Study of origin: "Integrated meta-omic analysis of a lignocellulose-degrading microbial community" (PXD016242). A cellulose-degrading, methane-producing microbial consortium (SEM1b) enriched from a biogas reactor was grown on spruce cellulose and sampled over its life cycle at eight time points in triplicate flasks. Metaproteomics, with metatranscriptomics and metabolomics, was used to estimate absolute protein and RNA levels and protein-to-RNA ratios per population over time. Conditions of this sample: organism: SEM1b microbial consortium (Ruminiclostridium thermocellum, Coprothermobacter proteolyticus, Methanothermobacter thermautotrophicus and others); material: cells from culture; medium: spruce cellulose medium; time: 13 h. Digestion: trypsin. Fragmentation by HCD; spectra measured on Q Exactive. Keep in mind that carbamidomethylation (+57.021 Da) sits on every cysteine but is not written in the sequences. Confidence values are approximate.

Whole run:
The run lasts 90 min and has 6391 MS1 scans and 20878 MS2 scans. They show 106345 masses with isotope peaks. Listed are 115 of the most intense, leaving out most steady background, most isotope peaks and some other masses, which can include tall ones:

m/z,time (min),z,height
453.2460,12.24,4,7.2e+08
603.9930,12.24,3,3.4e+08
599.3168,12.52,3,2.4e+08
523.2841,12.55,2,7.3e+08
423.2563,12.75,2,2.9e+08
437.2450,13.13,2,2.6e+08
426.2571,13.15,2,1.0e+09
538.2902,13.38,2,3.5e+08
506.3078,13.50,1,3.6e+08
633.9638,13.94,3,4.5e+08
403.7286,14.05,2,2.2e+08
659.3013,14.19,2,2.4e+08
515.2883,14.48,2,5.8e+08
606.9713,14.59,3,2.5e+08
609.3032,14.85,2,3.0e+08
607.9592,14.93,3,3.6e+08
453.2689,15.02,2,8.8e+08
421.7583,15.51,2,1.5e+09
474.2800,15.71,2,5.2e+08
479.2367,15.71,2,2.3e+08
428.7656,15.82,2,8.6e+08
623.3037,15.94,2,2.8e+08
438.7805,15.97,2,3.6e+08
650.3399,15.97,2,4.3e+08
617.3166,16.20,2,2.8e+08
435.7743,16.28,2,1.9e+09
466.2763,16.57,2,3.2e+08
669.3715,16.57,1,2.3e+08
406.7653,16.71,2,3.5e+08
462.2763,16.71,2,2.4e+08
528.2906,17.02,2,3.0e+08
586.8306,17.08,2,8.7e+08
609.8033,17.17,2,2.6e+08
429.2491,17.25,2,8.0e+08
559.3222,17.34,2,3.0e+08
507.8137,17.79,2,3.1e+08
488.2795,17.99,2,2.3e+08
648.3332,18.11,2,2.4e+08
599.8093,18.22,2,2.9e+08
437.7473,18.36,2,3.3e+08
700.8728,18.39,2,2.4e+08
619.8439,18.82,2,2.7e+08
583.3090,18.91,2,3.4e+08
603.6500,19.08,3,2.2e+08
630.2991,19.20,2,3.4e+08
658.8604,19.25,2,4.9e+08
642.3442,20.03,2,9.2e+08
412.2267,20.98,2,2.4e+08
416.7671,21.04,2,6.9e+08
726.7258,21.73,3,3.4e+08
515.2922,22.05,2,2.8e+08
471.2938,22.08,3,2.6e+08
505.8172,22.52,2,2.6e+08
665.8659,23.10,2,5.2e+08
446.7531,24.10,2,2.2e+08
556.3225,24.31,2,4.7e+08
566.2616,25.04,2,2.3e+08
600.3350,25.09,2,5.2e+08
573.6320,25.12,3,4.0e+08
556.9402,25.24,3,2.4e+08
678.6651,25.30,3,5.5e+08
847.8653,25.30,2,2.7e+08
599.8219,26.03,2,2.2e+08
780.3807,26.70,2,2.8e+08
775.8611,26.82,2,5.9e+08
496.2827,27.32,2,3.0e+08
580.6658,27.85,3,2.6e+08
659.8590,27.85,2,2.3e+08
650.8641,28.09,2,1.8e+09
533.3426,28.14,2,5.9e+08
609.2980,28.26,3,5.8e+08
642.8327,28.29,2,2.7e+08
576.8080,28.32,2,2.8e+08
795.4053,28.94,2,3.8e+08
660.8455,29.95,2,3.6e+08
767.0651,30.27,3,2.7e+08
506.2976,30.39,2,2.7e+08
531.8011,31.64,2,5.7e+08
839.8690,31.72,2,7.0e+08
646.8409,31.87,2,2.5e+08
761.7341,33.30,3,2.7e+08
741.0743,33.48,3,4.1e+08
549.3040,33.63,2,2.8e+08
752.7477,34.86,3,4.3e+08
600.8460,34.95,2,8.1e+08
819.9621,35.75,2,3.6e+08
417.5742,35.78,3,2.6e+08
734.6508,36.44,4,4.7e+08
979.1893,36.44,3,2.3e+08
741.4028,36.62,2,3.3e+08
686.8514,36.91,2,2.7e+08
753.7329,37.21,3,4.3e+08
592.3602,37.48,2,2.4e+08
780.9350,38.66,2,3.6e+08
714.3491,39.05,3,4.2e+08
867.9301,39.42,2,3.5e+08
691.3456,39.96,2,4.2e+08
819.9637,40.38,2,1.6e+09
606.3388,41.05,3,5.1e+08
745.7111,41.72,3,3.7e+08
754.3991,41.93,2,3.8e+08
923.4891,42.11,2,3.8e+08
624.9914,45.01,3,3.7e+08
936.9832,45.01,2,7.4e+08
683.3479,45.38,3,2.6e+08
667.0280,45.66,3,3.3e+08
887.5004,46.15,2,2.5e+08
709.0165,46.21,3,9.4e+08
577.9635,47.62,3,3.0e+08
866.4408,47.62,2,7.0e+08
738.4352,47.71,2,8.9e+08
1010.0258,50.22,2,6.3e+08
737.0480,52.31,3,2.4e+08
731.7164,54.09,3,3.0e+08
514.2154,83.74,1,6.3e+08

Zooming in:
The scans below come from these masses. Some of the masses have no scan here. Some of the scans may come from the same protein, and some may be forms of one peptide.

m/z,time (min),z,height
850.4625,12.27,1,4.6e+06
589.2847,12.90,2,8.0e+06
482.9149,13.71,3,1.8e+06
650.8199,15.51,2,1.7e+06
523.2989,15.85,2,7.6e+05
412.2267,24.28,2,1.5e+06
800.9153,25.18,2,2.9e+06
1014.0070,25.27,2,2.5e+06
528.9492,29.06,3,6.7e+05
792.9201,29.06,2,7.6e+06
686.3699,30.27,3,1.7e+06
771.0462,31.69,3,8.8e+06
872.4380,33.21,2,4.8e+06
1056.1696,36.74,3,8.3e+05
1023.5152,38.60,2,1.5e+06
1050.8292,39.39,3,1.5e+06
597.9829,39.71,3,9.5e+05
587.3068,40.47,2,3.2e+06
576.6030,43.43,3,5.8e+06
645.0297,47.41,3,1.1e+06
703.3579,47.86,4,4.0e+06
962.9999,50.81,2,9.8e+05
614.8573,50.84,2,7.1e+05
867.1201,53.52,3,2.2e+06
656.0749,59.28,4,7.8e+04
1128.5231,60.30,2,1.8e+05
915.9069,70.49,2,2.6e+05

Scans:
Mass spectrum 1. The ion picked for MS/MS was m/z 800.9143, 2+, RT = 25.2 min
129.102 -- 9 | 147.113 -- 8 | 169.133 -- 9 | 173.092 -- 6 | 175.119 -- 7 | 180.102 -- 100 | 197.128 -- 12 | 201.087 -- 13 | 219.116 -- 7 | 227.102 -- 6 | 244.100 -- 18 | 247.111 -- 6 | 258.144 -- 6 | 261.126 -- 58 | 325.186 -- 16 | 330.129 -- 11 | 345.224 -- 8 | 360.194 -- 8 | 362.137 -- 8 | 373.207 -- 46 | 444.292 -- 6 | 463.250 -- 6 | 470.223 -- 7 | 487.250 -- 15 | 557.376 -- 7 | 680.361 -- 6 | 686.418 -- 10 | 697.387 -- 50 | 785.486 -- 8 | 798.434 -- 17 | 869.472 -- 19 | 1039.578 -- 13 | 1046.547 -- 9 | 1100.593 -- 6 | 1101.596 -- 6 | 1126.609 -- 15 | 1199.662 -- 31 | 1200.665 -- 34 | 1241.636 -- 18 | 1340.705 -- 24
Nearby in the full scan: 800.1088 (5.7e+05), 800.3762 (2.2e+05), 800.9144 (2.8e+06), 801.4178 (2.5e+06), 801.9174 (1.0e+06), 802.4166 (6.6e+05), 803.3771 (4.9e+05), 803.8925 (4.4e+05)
Assignment: LM(ox)VDSGLATPLNPEK
P(correct): 99%
From: Phosphoenolpyruvate carboxykinase [GTP] (pckG, A3DJE3, Acetivibrio thermocellus)
Annotation: 129.102 [y1-H2O] | 147.113 [y1] | 173.092 [internal AT] | 197.128 [b2-CH4SO] | 219.116 [internal M(ox)V-CO] | 227.102 [internal PE] | 247.111 [internal M(ox)V] | 258.144 [y2-H2O] | 261.126 [b2] | 325.186 [internal PLN] | 360.194 [b3] | 362.137 [internal M(ox)VD] | 373.207 [y3] | 470.223 [y4-NH3] | 487.250 [y4] | 680.361 [y6-NH3] | 697.387 [y6] | 798.434 [y7] | 869.472 [y8] | 1039.578 [y10] | 1126.609 [y11] | 1241.636 [y12] | 1340.705 [y13]

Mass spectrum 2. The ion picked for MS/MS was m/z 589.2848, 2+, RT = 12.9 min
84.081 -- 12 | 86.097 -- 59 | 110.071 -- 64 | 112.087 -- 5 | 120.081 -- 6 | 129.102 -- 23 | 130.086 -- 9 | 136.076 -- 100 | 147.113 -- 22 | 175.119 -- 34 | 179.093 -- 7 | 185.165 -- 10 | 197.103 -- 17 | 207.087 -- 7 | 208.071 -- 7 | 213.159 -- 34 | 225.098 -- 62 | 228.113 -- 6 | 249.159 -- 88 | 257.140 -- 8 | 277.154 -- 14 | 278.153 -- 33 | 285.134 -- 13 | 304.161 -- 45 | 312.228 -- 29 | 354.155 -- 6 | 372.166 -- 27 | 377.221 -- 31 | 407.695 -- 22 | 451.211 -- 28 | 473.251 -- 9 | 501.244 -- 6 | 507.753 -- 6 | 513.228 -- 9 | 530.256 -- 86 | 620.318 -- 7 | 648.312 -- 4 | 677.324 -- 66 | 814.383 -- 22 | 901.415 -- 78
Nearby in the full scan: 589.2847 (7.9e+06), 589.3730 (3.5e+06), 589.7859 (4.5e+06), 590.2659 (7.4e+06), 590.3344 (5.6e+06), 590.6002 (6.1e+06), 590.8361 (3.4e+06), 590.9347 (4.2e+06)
Assignment: YISHFPEER
P(correct): 99%
From: Phosphoenolpyruvate carboxykinase [GTP] (pckG, A3DJE3, Acetivibrio thermocellus)
Annotation: 86.097 [L/I immonium] | 110.071 [H immonium] | 112.087 [R-NH3 immonium] | 120.081 [F immonium] | 136.076 [Y immonium] | 175.119 [y1] | 197.103 [internal SH-CO] | 207.087 [internal SH-H2O] | 225.098 [internal SH] | 249.159 [a2] | 257.140 [internal HF-CO] | 277.154 [b2] | 285.134 [internal HF] | 304.161 [y2] | 354.155 [internal SHF-H2O] | 372.166 [internal SHF] | 407.695 [y6++] | 451.211 [y7++] | 473.251 [a4] | 501.244 [b4] | 507.753 [y8++] | 513.228 [y4-NH3] | 530.256 [y4] | 620.318 [a5] | 648.312 [b5] | 677.324 [y5] | 814.383 [y6] | 901.415 [y7]

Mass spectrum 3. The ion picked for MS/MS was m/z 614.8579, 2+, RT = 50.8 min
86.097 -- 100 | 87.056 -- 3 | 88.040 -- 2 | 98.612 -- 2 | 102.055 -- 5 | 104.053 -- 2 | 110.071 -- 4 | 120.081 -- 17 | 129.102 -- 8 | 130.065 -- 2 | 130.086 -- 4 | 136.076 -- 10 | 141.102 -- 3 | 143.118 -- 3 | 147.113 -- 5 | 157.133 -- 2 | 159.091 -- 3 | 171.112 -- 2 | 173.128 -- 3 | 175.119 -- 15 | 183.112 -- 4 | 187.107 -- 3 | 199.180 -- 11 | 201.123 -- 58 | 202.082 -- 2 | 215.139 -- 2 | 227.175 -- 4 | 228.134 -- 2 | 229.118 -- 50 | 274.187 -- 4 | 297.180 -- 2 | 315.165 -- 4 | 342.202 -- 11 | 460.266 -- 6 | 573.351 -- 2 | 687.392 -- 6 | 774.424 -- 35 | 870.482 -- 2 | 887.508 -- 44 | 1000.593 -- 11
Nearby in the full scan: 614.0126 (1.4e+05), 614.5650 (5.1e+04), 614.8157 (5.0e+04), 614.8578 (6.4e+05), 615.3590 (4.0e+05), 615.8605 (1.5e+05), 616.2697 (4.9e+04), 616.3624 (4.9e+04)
Assignment: DLILSNLWVR
P(correct): 99%
From: Exodeoxyribonuclease 7 large subunit (xseA, A3DDN9, Acetivibrio thermocellus)
Annotation: 86.097 [L/I immonium] | 87.056 [N immonium] | 88.040 [a1] | 159.091 [W immonium] | 175.119 [y1] | 199.180 [internal LI-CO] | 201.123 [a2] | 202.082 [internal SN] | 227.175 [internal LI] | 228.134 [internal NL] | 229.118 [b2] | 274.187 [y2] | 315.165 [internal LSN] | 342.202 [b3] | 460.266 [y3] | 573.351 [y4] | 687.392 [y5] | 774.424 [y6] | 870.482 [y7-NH3] | 887.508 [y7] | 1000.593 [y8]

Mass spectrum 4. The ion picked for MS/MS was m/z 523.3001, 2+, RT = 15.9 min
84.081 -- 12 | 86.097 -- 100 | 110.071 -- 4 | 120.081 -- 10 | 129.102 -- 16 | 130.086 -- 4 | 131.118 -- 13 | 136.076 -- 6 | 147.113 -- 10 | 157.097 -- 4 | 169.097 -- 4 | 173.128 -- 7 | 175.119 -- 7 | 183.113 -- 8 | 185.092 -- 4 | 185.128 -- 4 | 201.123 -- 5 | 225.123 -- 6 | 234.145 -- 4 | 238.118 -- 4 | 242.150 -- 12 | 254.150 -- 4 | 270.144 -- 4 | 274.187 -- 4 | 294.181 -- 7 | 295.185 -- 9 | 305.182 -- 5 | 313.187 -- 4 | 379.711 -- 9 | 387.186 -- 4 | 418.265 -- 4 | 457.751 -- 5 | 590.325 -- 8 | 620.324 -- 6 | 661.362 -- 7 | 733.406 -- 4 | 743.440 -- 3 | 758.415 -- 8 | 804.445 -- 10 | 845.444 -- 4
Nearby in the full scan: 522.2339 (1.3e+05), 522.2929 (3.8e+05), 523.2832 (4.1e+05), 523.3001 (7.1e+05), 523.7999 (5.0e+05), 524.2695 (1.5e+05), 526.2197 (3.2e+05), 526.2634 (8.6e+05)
Assignment: IQAISDIASK
P(correct): 99%
From: Ribonuclease J (rnj, A0A842YNI3, Methanothermobacter thermautotrophicus)
Annotation: 84.081 [K-NH3 immonium] | 86.097 [L/I immonium] | 129.102 [y1-H2O] | 130.086 [y1-NH3] | 147.113 [y1] | 173.128 [internal IS-CO] | 183.113 [internal IS-H2O] | 185.128 [internal AI] | 201.123 [internal IS] | 225.123 [b2-NH3] | 234.145 [y2] | 242.150 [b2] | 305.182 [y3] | 313.187 [b3] | 387.186 [internal AISD] | 418.265 [y4] | 457.751 [y9-H2O++] | 620.324 [y6] | 733.406 [y7] | 804.445 [y8]

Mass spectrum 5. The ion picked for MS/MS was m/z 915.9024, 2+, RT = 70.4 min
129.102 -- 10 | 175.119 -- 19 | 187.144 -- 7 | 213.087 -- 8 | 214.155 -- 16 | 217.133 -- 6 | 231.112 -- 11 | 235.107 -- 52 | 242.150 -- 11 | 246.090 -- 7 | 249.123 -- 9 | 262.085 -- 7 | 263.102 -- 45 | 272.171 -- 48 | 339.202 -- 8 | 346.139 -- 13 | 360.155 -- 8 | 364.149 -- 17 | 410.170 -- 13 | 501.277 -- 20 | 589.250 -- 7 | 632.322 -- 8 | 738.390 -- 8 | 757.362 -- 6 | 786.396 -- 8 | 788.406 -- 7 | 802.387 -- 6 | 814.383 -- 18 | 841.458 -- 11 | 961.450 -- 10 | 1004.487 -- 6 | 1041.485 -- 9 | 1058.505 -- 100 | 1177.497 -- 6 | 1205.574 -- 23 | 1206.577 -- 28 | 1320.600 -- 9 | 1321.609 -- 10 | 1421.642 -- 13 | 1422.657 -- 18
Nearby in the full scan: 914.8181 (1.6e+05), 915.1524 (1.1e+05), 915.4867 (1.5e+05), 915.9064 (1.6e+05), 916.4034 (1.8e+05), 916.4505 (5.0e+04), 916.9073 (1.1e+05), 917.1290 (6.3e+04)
Assignment: DFFTDFPFGSSFFNR
P(correct): 90%
From: Chaperone protein DnaJ (dnaJ, B5Y7H3, Coprothermobacter proteolyticus)
Annotation: 175.119 [y1] | 231.112 [internal FT-H2O] | 235.107 [a2] | 249.123 [internal FT] | 263.102 [b2] | 346.139 [internal FTD-H2O] | 360.155 [internal DFP] | 364.149 [internal FTD] | 410.170 [b3] | 757.362 [y6] | 814.383 [y7] | 961.450 [y8] | 1041.485 [y9-NH3] | 1058.505 [y9] | 1205.574 [y10] | 1206.577 [y10 iso1] | 1320.600 [y11] | 1321.609 [y11 iso1] | 1421.642 [y12] | 1422.657 [y12 iso1]

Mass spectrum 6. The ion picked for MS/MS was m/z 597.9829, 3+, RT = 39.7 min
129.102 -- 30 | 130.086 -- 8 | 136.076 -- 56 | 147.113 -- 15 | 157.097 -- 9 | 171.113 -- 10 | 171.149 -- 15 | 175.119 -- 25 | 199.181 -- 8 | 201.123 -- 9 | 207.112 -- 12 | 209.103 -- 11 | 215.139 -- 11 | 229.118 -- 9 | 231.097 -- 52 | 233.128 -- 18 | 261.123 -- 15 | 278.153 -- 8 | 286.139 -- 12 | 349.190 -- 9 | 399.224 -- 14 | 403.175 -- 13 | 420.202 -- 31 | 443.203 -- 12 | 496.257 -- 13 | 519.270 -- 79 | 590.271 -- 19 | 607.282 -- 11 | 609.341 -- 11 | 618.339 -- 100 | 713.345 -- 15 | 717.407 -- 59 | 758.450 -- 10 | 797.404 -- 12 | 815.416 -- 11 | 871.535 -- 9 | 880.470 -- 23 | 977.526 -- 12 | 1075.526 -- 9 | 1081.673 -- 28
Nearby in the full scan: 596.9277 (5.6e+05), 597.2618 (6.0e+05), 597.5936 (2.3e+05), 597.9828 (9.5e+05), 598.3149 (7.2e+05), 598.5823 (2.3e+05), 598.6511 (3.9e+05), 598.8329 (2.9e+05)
Assignment: IGVELTDSPYVVVNMR
P(correct): 99%
From: Phosphoenolpyruvate carboxykinase [GTP] (pckG, A3DJE3, Acetivibrio thermocellus)
Annotation: 129.102 [internal GV-CO] | 136.076 [Y immonium] | 157.097 [internal GV] | 171.113 [b2] | 175.119 [y1] | 201.123 [internal VE-CO] | 215.139 [internal LT] | 229.118 [internal VE] | 233.128 [internal PY-CO] | 261.123 [internal PY] | 286.139 [internal GVE] | 399.224 [b4] | 403.175 [y3-NH3] | 420.202 [y3] | 519.270 [y4] | 618.339 [y5] | 717.407 [y6] | 797.404 [b8-H2O] | 815.416 [b8] | 880.470 [y7] | 977.526 [y8] | 1075.526 [b10]

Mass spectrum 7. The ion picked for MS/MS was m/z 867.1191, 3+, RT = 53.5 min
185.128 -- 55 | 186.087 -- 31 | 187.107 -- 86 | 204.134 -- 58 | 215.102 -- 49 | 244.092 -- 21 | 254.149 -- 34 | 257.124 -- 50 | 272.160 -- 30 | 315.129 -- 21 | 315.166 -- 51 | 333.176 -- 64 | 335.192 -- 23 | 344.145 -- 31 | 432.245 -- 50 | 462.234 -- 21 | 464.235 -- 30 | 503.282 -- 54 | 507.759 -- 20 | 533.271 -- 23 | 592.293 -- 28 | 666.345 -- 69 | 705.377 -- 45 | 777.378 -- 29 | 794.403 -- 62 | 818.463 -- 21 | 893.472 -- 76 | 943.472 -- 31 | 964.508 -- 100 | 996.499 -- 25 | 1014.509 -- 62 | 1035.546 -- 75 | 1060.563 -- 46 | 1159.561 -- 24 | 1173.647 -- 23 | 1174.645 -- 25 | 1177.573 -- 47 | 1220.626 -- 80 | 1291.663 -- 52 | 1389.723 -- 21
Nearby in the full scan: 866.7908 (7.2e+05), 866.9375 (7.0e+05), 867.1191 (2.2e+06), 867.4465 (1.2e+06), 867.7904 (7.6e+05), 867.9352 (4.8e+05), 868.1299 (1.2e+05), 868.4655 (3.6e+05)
Assignment: no confident match

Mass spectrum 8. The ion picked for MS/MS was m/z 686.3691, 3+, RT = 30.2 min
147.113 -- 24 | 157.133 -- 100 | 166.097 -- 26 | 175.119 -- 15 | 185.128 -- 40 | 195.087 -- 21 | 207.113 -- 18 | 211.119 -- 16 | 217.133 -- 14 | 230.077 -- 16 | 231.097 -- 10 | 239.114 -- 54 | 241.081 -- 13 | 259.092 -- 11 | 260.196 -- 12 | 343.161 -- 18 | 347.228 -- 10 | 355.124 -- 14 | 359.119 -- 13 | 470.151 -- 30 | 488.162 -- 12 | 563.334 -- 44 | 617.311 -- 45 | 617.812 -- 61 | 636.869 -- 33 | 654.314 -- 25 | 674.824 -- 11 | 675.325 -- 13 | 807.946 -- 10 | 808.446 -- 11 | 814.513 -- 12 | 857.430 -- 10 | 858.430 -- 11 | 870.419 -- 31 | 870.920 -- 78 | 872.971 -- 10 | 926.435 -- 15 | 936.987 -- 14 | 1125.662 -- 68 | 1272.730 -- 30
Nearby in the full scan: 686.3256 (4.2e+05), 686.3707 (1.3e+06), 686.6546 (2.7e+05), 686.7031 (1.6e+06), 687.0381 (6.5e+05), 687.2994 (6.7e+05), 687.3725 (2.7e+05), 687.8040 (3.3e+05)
Assignment: AIEENDIFPVDRPTISIK
P(correct): 90%
From: Trigger factor (tig, A3DJ09, Acetivibrio thermocellus)
Annotation: 147.113 [y1] | 157.133 [a2] | 185.128 [b2] | 260.196 [y2] | 343.161 [internal NDI] | 347.228 [y3] | 359.119 [internal END] | 488.162 [internal EEND] | 563.334 [y10++] | 636.869 [y11++] | 807.946 [y14++] | 808.446 [y14++ iso1] | 814.513 [y7] | 936.987 [y16++] | 1125.662 [y10] | 1272.730 [y11]

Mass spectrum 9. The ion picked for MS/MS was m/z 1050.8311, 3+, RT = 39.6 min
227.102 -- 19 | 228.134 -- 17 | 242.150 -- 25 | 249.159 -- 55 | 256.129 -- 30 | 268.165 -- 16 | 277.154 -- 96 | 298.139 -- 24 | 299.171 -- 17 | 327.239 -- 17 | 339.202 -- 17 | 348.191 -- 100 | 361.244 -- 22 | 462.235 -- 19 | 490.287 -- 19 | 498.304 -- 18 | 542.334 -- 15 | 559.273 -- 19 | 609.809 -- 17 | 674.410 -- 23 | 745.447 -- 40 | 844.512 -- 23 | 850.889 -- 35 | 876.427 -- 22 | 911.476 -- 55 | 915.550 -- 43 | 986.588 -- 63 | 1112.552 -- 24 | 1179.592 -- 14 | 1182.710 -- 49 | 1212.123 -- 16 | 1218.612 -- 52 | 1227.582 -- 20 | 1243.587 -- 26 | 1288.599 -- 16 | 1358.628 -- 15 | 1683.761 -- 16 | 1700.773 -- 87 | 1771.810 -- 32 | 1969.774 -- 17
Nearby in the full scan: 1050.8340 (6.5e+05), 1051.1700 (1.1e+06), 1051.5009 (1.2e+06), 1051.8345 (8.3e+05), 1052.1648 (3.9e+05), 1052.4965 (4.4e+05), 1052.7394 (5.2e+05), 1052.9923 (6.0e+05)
Assignment: LYAINPEAGFFGVAPGTSMDSNPNAMHTIK
P(correct): 90%
From: Phosphoenolpyruvate carboxykinase [GTP] (pckG, A3DJE3, Acetivibrio thermocellus)
Annotation: 227.102 [internal PE] | 228.134 [internal IN] | 249.159 [a2] | 256.129 [internal PGT] | 268.165 [internal VAP] | 277.154 [b2] | 298.139 [internal PEA] | 299.171 [internal AIN] | 348.191 [b3] | 361.244 [y3] | 462.235 [internal YAIN] | 498.304 [y4] | 850.889 [y16++] | 911.476 [y8] | 1112.552 [y10] | 1227.582 [y11] | 1288.599 [y25++] | 1358.628 [y12] | 1700.773 [y16] | 1771.810 [y17]

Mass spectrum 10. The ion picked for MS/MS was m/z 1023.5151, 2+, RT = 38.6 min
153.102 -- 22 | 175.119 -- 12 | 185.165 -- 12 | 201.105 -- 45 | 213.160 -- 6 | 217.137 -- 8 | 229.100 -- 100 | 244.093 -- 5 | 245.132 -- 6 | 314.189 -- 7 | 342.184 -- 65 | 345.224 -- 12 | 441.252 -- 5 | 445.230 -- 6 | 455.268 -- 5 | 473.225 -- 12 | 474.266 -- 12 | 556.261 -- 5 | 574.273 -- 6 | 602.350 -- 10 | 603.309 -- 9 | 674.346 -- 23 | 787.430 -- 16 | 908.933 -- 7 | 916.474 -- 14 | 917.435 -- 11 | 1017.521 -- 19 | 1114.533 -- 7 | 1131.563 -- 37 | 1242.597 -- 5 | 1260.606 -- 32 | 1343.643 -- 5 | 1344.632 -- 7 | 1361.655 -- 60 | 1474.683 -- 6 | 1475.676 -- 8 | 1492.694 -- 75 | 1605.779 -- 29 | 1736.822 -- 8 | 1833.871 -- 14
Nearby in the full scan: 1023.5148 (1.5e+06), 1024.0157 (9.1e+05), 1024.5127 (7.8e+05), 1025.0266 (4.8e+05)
Assignment: unassigned

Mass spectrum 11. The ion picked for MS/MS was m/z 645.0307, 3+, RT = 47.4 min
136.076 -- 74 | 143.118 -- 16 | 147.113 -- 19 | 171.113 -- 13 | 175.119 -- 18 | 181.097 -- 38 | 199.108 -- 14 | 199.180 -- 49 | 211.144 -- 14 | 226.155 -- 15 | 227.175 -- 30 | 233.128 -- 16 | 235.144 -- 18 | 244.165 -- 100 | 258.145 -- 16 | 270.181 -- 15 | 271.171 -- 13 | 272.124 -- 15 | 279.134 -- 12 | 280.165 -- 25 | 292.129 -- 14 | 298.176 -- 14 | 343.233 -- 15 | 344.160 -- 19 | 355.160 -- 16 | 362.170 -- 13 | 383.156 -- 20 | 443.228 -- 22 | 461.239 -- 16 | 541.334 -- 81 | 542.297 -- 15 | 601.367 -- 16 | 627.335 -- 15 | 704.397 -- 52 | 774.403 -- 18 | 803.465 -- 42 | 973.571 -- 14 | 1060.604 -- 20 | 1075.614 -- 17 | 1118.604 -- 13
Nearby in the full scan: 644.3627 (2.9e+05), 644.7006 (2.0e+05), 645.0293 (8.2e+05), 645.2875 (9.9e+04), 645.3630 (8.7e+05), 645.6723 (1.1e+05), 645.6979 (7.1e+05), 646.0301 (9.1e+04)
Assignment: YQAPIIATPYTIALIER
P(correct): 70%
Could also be: something else (prob. 30%)
From: Ribonuclease J (rnj, A0A842YNI3, Methanothermobacter thermautotrophicus), if the peptide is right
Annotation: 136.076 [Y immonium] | 175.119 [y1] | 292.129 [b2] | 601.367 [y5] | 1075.614 [y9]

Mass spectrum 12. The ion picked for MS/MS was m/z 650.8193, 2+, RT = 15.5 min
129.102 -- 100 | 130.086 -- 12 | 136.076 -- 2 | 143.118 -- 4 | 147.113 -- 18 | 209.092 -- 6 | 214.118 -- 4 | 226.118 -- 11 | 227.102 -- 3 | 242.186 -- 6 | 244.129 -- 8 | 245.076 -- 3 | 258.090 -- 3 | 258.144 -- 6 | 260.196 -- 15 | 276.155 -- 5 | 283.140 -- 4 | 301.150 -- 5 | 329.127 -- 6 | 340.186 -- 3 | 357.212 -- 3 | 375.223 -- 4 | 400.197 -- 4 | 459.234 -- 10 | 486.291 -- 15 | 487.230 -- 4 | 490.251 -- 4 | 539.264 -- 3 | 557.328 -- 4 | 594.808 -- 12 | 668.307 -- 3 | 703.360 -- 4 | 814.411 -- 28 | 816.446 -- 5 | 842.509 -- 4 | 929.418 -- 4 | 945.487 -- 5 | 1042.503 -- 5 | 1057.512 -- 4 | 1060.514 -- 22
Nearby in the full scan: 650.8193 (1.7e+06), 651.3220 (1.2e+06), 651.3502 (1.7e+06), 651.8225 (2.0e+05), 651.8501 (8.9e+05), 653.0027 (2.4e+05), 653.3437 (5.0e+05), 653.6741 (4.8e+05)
Assignment: DKGWPCAPIEK
P(correct): 99%
From: Phosphoenolpyruvate carboxykinase [GTP] (pckG, A3DJE3, Acetivibrio thermocellus)
Annotation: 129.102 [y1-H2O] | 130.086 [y1-NH3] | 147.113 [y1] | 226.118 [b2-H2O] | 227.102 [b2-NH3] | 244.129 [b2] | 258.144 [y2-H2O] | 276.155 [y2] | 283.140 [b3-H2O] | 301.150 [b3] | 329.127 [internal PCA] | 340.186 [internal PIE] | 459.234 [a4] | 486.291 [y4] | 487.230 [b4] | 539.264 [internal PCAPI] | 557.328 [y5] | 668.307 [internal PCAPIE] | 814.411 [y7] | 1057.512 [y9]
Probable second peptide in the scan: IKDELNVDDIK (2+, m/z 651.35): 242.186 [b2] | 260.196 [y2] | 357.212 [b3] | 375.223 [y3] | 490.251 [y4] | 703.360 [y6] | 816.446 [y7] | 945.487 [y8] | 1042.503 [b9] | 1060.514 [y9]

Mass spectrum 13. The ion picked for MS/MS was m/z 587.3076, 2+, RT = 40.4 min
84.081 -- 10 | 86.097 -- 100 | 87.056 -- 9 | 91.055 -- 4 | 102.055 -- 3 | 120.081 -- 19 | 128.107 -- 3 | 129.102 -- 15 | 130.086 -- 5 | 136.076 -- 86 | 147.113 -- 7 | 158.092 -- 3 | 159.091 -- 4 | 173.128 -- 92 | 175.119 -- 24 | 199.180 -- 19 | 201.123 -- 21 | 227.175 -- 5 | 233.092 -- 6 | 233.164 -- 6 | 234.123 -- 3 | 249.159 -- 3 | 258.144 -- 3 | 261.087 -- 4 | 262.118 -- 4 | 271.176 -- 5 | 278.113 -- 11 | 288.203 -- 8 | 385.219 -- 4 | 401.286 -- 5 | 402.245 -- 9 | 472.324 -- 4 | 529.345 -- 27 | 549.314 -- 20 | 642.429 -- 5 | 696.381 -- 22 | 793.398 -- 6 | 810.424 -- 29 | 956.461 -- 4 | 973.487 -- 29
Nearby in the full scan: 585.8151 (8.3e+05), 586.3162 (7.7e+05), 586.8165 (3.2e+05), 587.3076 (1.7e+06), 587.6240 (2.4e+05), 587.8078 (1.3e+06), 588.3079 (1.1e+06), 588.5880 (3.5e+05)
Assignment: SLYNFFNLR
P(correct): 99%
From: Flavin-dependent thymidylate synthase (thyX, F4LRF6, Tepidanaerobacter acetatoxydans)
Annotation: 86.097 [L/I immonium] | 87.056 [N immonium] | 120.081 [F immonium] | 136.076 [Y immonium] | 158.092 [y1-NH3] | 173.128 [a2] | 175.119 [y1] | 201.123 [b2] | 234.123 [internal NF-CO] | 262.118 [internal NF] | 271.176 [y2-NH3] | 278.113 [internal YN] | 288.203 [y2] | 385.219 [y3-NH3] | 402.245 [y3] | 549.314 [y4] | 696.381 [y5] | 793.398 [y6-NH3] | 810.424 [y6] | 956.461 [y7-NH3] | 973.487 [y7]

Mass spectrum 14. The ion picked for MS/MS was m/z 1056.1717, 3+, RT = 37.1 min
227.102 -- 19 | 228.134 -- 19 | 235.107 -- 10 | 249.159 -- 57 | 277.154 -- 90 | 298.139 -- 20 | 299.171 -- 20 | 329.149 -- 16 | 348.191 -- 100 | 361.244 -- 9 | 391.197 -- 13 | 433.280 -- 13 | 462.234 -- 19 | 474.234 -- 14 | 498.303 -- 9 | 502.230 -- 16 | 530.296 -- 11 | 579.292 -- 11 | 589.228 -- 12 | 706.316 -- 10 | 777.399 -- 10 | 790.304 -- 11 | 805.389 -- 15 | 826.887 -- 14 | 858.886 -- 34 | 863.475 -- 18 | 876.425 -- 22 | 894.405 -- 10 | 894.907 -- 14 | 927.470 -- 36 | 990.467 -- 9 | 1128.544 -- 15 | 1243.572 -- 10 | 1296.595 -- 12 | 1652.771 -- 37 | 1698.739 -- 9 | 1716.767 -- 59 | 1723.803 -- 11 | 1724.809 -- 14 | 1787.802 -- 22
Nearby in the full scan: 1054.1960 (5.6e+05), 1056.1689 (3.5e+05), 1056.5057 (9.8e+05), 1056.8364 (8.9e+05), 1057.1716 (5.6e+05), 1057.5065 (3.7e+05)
Relative to scan 9, this peptide measures about 16.02 Da heavier. The peaks in common include that scan's b2, b3, y3 and y4. Moved by the same mass, divided by the ion's charge: that scan's y16 to 1716.767, y16++ to 858.886, y17 to 1787.802, y25++ to 1296.595.
Assignment: LYAINPEAGFFGVAPGTSMDSNPNAM(ox)HTIK
P(correct): 90%
From: Phosphoenolpyruvate carboxykinase [GTP] (pckG, A3DJE3, Acetivibrio thermocellus)
Annotation: 227.102 [internal PE] | 228.134 [internal IN] | 235.107 [internal YA] | 249.159 [a2] | 277.154 [b2] | 298.139 [internal PEA] | 299.171 [internal AIN] | 348.191 [b3] | 361.244 [y3] | 462.234 [internal YAIN] | 498.303 [y4] | 502.230 [internal PEAGF] | 589.228 [internal PGTSMD] | 826.887 [y16-CH4SO++] | 858.886 [y16++] | 863.475 [y8-CH4SO] | 894.405 [y17++] | 894.907 [y17++ iso1] | 927.470 [y8] | 1128.544 [y10] | 1243.572 [y11] | 1296.595 [y25++] | 1652.771 [y16-CH4SO] | 1716.767 [y16] | 1723.803 [y17-CH4SO] | 1724.809 [y17-CH4SO iso1] | 1787.802 [y17]

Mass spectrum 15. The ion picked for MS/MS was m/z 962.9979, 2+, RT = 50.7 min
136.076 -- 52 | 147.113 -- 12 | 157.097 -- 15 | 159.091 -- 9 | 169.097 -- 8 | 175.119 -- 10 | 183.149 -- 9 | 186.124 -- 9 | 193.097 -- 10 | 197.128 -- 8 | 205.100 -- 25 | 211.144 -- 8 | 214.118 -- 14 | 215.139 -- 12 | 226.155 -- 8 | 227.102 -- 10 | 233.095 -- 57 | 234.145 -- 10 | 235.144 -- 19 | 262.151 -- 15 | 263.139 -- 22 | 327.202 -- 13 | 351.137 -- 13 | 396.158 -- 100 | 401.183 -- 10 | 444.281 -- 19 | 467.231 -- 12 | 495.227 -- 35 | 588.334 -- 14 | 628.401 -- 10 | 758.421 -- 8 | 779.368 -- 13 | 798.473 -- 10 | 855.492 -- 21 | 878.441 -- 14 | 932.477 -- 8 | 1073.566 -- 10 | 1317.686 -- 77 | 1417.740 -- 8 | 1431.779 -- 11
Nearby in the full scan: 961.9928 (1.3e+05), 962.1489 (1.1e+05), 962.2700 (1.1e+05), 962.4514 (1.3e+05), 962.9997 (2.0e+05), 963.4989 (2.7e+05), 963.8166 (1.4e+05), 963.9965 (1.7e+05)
Assignment: TMYVIPFSMGPIGSPISK
P(correct): 99%
From: Phosphoenolpyruvate carboxykinase [GTP] (pckG, A3DJE3, Acetivibrio thermocellus)
Annotation: 136.076 [Y immonium] | 147.113 [y1] | 183.149 [internal IP-CO] | 205.100 [a2] | 211.144 [internal IP] | 233.095 [b2] | 234.145 [y2] | 235.144 [internal YV-CO] | 263.139 [internal YV] | 396.158 [b3] | 444.281 [y4] | 467.231 [a4] | 495.227 [b4] | 588.334 [y6] | 798.473 [y8] | 855.492 [y9] | 1073.566 [y11] | 1317.686 [y13]

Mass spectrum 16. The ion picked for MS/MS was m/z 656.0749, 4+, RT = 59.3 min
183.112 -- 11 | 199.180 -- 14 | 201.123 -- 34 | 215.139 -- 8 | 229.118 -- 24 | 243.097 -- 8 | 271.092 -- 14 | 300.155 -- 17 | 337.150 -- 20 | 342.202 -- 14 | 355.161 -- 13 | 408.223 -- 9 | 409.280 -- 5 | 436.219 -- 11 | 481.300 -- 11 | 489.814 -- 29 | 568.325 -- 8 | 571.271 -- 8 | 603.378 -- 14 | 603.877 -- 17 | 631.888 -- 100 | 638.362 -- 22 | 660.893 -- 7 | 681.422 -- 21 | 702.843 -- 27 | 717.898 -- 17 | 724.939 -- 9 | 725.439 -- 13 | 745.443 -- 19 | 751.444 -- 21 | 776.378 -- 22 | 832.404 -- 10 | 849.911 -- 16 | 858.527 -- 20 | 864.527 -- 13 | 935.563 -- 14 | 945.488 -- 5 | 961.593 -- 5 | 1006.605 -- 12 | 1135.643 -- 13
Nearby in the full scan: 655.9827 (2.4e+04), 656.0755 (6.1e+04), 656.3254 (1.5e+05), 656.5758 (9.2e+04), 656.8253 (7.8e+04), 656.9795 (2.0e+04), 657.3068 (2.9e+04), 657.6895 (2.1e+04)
Assignment: unidentified

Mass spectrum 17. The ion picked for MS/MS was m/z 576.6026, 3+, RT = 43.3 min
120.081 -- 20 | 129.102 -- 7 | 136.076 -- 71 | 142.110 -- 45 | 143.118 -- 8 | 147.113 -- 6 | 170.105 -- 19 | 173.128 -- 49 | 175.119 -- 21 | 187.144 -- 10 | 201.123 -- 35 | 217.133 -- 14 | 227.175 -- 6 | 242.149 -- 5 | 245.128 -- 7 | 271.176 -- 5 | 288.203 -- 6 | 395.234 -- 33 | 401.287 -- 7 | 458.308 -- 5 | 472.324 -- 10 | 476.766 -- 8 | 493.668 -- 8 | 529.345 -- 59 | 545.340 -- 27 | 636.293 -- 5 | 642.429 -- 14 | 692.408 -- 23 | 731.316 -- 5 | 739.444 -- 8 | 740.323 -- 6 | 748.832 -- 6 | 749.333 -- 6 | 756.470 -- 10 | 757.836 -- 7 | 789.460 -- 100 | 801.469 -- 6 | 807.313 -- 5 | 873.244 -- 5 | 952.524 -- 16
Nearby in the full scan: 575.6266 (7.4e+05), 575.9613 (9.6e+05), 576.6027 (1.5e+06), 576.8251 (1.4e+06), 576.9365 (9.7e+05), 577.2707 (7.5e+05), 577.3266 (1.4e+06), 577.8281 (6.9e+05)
Assignment: unassigned

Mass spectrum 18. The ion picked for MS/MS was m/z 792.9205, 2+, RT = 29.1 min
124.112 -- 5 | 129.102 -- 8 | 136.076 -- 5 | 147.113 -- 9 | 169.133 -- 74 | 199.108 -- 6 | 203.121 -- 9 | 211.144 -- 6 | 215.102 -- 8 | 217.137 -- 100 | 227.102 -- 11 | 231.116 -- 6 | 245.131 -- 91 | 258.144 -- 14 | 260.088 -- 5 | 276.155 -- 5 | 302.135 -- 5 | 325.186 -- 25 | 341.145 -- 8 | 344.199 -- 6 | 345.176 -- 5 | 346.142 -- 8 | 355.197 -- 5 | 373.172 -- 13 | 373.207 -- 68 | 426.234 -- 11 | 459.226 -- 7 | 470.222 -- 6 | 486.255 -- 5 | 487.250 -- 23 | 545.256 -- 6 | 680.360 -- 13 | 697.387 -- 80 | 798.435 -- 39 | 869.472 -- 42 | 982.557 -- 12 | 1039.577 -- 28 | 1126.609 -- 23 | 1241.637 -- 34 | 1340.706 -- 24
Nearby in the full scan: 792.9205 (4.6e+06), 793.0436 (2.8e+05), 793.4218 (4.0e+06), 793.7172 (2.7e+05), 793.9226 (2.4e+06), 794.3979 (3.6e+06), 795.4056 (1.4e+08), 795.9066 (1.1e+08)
Against scan 1, the neutral mass is about 15.99 Da lighter. The peaks in common include scan 1's y4, y6, y7, y8, y10, y11, y12 and y13. Moved by the same mass: scan 1's b2 to 245.131, b3 to 344.199.
Assignment: LMVDSGLATPLNPEK
P(correct): 99%
From: Phosphoenolpyruvate carboxykinase [GTP] (pckG, A3DJE3, Acetivibrio thermocellus)
Annotation: 129.102 [y1-H2O] | 147.113 [y1] | 199.108 [internal TP] | 203.121 [internal MV-CO] | 211.144 [internal PL] | 215.102 [internal VD] | 217.137 [a2] | 227.102 [internal PE] | 231.116 [internal MV] | 245.131 [b2] | 258.144 [y2-H2O] | 260.088 [internal DSG] | 276.155 [y2] | 302.135 [internal VDS] | 325.186 [internal PLN] | 341.145 [internal NPE] | 344.199 [b3] | 346.142 [internal MVD] | 355.197 [y3-H2O] | 373.172 [internal DSGL] | 373.207 [y3] | 426.234 [y8-H2O++] | 459.226 [b4] | 470.222 [y4-NH3] | 487.250 [y4] | 680.360 [y6-NH3] | 697.387 [y6] | 798.435 [y7] | 869.472 [y8] | 982.557 [y9] | 1039.577 [y10] | 1126.609 [y11] | 1241.637 [y12] | 1340.706 [y13]

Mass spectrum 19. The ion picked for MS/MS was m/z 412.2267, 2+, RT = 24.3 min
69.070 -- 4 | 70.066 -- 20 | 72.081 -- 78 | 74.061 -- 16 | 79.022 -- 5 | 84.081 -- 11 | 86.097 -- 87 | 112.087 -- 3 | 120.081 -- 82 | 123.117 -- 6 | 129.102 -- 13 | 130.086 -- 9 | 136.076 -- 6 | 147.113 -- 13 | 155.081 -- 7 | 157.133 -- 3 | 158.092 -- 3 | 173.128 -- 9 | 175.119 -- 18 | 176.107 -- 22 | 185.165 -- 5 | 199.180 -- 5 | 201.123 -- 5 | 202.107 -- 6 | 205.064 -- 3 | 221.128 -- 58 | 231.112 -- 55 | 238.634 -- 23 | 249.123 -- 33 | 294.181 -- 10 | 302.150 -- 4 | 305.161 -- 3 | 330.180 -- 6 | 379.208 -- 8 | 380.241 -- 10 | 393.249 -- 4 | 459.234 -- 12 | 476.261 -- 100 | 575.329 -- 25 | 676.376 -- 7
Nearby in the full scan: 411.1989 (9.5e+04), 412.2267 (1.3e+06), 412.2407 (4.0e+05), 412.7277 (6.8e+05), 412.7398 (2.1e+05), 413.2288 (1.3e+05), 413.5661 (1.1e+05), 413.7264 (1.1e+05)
Assignment: FTVPGFR
P(correct): 85%
Could also be: something else (prob. 15%)
From: Trigger factor (tig, A3DJ09, Acetivibrio thermocellus)
Annotation: 70.066 [P immonium] | 72.081 [V immonium] | 74.061 [T immonium] | 112.087 [R-NH3 immonium] | 120.081 [F immonium] | 155.081 [internal PG] | 158.092 [y1-NH3] | 173.128 [internal TV-CO] | 175.119 [y1] | 201.123 [internal TV] | 221.128 [a2] | 231.112 [b2-H2O] | 238.634 [y4++] | 249.123 [b2] | 302.150 [internal PGF] | 305.161 [y2-NH3] | 330.180 [b3-H2O] | 379.208 [y3] | 459.234 [y4-NH3] | 476.261 [y4] | 575.329 [y5] | 676.376 [y6]

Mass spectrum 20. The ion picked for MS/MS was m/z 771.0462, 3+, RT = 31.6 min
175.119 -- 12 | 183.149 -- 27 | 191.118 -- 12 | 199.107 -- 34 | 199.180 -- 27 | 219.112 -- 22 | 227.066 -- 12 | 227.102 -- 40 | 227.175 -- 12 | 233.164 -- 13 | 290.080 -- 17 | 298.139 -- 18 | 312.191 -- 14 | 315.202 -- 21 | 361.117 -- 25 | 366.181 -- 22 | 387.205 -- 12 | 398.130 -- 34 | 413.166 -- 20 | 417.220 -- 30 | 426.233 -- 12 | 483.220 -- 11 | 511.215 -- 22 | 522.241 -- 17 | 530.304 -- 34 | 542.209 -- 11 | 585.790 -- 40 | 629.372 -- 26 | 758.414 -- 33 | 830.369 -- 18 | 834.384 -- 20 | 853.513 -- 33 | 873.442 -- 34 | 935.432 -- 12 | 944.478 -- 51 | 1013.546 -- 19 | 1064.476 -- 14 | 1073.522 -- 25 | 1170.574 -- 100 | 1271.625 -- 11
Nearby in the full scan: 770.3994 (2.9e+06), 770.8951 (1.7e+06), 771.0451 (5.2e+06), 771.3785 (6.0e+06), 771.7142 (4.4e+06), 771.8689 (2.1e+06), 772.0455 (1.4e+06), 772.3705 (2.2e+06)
Assignment: not identified
Some peaks fit a peptide that may have been co-isolated: AFFIETPTNPMM(ox)K (2+, m/z 771.87): 219.112 [b2] | 366.181 [b3] | 522.241 [y4] | 834.384 [y7] | 935.432 [y8] | 1064.476 [y9]

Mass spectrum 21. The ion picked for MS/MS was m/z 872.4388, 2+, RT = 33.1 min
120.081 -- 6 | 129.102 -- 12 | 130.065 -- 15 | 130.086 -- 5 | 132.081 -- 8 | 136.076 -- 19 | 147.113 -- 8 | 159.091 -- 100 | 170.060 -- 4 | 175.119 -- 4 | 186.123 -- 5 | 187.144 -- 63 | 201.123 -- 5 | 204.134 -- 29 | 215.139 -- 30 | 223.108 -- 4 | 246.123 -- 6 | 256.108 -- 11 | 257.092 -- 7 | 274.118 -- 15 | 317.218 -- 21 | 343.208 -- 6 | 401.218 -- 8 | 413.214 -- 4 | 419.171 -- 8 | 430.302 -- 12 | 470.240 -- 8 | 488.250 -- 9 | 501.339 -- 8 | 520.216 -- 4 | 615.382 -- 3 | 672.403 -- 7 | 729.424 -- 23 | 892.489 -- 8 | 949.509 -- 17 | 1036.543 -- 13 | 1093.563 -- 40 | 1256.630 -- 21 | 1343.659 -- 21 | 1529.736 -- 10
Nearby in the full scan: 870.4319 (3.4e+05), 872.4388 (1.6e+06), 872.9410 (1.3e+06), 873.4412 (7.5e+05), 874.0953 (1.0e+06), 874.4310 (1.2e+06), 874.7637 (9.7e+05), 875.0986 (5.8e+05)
Assignment: TIWSYGSGYGGNALLGK
P(correct): 99%
From: Phosphoenolpyruvate carboxykinase [GTP] (pckG, A3DJE3, Acetivibrio thermocellus)
Annotation: 129.102 [y1-H2O] | 130.086 [y1-NH3] | 136.076 [Y immonium] | 147.113 [y1] | 159.091 [W immonium] | 186.123 [y2-H2O] | 187.144 [a2] | 204.134 [y2] | 215.139 [b2] | 246.123 [internal WS-CO] | 256.108 [internal WS-H2O] | 274.118 [internal WS] | 317.218 [y3] | 401.218 [b3] | 430.302 [y4] | 470.240 [b4-H2O] | 488.250 [b4] | 501.339 [y5] | 615.382 [y6] | 672.403 [y7] | 729.424 [y8] | 892.489 [y9] | 949.509 [y10] | 1036.543 [y11] | 1093.563 [y12] | 1256.630 [y13] | 1343.659 [y14] | 1529.736 [y15]

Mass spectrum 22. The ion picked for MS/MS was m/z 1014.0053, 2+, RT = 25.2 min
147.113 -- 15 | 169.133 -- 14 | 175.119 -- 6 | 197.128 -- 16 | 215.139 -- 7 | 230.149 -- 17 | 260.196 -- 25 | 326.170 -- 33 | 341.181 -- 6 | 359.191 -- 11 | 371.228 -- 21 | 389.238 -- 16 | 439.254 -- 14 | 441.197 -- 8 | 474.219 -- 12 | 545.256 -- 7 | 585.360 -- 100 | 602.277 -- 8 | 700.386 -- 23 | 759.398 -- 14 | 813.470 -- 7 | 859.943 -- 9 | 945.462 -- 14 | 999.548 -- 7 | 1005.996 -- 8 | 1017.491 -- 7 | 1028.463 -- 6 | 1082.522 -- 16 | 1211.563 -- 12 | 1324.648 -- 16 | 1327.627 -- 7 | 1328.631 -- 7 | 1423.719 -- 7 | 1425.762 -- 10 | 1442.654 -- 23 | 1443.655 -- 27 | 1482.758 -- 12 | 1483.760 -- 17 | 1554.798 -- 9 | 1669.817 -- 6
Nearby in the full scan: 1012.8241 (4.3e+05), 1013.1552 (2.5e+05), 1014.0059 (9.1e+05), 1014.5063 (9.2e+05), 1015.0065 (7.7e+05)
Assignment: TKEDAGPTNNWIDPVELK
P(correct): 99%
From: Phosphoenolpyruvate carboxykinase [GTP] (pckG, A3DJE3, Acetivibrio thermocellus)
Annotation: 147.113 [y1] | 169.133 [internal PV-CO] | 197.128 [internal PV] | 230.149 [b2] | 260.196 [y2] | 326.170 [internal IDP] | 341.181 [b3-H2O] | 359.191 [b3] | 371.228 [y3-H2O] | 389.238 [y3] | 439.254 [internal PVEL] | 441.197 [internal DPVE] | 474.219 [b4] | 545.256 [b5] | 585.360 [y5] | 602.277 [b6] | 700.386 [y6] | 813.470 [y7] | 999.548 [y8] | 1028.463 [b10] | 1327.627 [b12] | 1328.631 [b12 iso1] | 1442.654 [b13] | 1443.655 [b13 iso1] | 1482.758 [y13] | 1483.760 [y13 iso1]
Probable second peptide in the scan: ELEAYVLEHGEPEITSGR (2+, m/z 1015.00): 175.119 [y1] | 759.398 [y7] | 945.462 [y9] | 1082.522 [y10] | 1211.563 [y11] | 1324.648 [y12] | 1423.719 [y13]

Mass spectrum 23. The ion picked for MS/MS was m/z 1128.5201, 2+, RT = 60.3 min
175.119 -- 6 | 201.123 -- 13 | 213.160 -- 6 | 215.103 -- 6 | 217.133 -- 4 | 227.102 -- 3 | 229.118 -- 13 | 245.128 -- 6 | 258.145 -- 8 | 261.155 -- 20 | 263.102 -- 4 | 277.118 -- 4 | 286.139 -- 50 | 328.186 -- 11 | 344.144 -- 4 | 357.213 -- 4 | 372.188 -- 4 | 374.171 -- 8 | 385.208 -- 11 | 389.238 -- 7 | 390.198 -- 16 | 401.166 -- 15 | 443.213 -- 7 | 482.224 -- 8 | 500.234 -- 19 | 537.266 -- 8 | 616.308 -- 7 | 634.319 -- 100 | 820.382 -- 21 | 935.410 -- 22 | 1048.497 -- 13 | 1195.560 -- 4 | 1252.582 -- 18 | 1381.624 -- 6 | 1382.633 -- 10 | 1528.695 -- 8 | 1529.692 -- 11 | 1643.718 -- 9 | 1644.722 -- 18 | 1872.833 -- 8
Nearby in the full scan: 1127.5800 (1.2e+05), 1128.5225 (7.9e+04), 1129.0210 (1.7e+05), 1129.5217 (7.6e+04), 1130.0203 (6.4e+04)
Assignment: GDIVDIDFEGFIDGEPFEGGK
P(correct): 99%
From: Trigger factor (tig, A3DJ09, Acetivibrio thermocellus)
Annotation: 201.123 [internal DI-CO] | 213.160 [internal IV] | 215.103 [internal VD] | 217.133 [internal PF-CO] | 227.102 [internal EP] | 229.118 [internal DI] | 245.128 [internal PF] | 258.145 [a3] | 261.155 [y3] | 263.102 [internal DF] | 277.118 [internal FE] | 286.139 [b3] | 328.186 [internal DIV] | 344.144 [internal DID] | 357.213 [a4] | 372.188 [y4-H2O] | 374.171 [internal EPF] | 385.208 [b4] | 390.198 [y4] | 443.213 [internal DIVD] | 482.224 [b5-H2O] | 500.234 [b5] | 537.266 [y5] | 616.308 [y6-H2O] | 634.319 [y6] | 820.382 [y8] | 935.410 [y9] | 1048.497 [y10] | 1195.560 [y11] | 1252.582 [y12] | 1381.624 [y13] | 1528.695 [y14] | 1529.692 [y14 iso1] | 1643.718 [y15]

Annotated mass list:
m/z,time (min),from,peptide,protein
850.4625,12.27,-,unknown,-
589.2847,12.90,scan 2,YISHFPEER,pckG
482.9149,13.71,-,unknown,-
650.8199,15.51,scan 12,DKGWPCAPIEK,pckG
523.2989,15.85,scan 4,IQAISDIASK,rnj
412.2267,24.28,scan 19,FTVPGFR,tig
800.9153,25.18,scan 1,LM(ox)VDSGLATPLNPEK,pckG
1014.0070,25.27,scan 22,TKEDAGPTNNWIDPVELK,pckG
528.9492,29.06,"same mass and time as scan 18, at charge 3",LMVDSGLATPLNPEK,pckG
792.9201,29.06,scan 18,LMVDSGLATPLNPEK,pckG
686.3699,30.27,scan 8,AIEENDIFPVDRPTISIK,tig
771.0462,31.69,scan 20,unknown,-
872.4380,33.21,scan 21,TIWSYGSGYGGNALLGK,pckG
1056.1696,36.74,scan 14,LYAINPEAGFFGVAPGTSMDSNPNAM(ox)HTIK,pckG
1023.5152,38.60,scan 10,unknown,-
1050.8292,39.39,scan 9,LYAINPEAGFFGVAPGTSMDSNPNAMHTIK,pckG
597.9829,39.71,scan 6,IGVELTDSPYVVVNMR,pckG
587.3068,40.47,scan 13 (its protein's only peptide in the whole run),SLYNFFNLR,thyX (rests on one peptide)
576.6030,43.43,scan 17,unknown,-
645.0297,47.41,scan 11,YQAPIIATPYTIALIER (uncertain),"rnj, if the peptide is right"
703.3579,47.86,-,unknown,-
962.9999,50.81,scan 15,TMYVIPFSMGPIGSPISK,pckG
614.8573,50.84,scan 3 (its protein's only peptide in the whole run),DLILSNLWVR,xseA (rests on one peptide)
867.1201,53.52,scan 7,unknown,-
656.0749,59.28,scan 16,unknown,-
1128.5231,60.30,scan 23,GDIVDIDFEGFIDGEPFEGGK,tig
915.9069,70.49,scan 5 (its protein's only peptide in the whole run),DFFTDFPFGSSFFNR,dnaJ (rests on one peptide)

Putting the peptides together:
- Scans 1, 2, 6, 9, 12, 14, 15, 18, 21 and 22: 8 peptides of Phosphoenolpyruvate carboxykinase [GTP] (pckG, A3DJE3, Acetivibrio thermocellus). These scans cover residues 44-58, 85-102, 117-150, 186-196, 198-223 and 303-332 of its 605 residues.
- Scans 8, 19 and 23: 3 peptides of Trigger factor (tig, A3DJ09, Acetivibrio thermocellus). These scans cover residues 39-45, 79-96 and 163-183 of its 428 residues.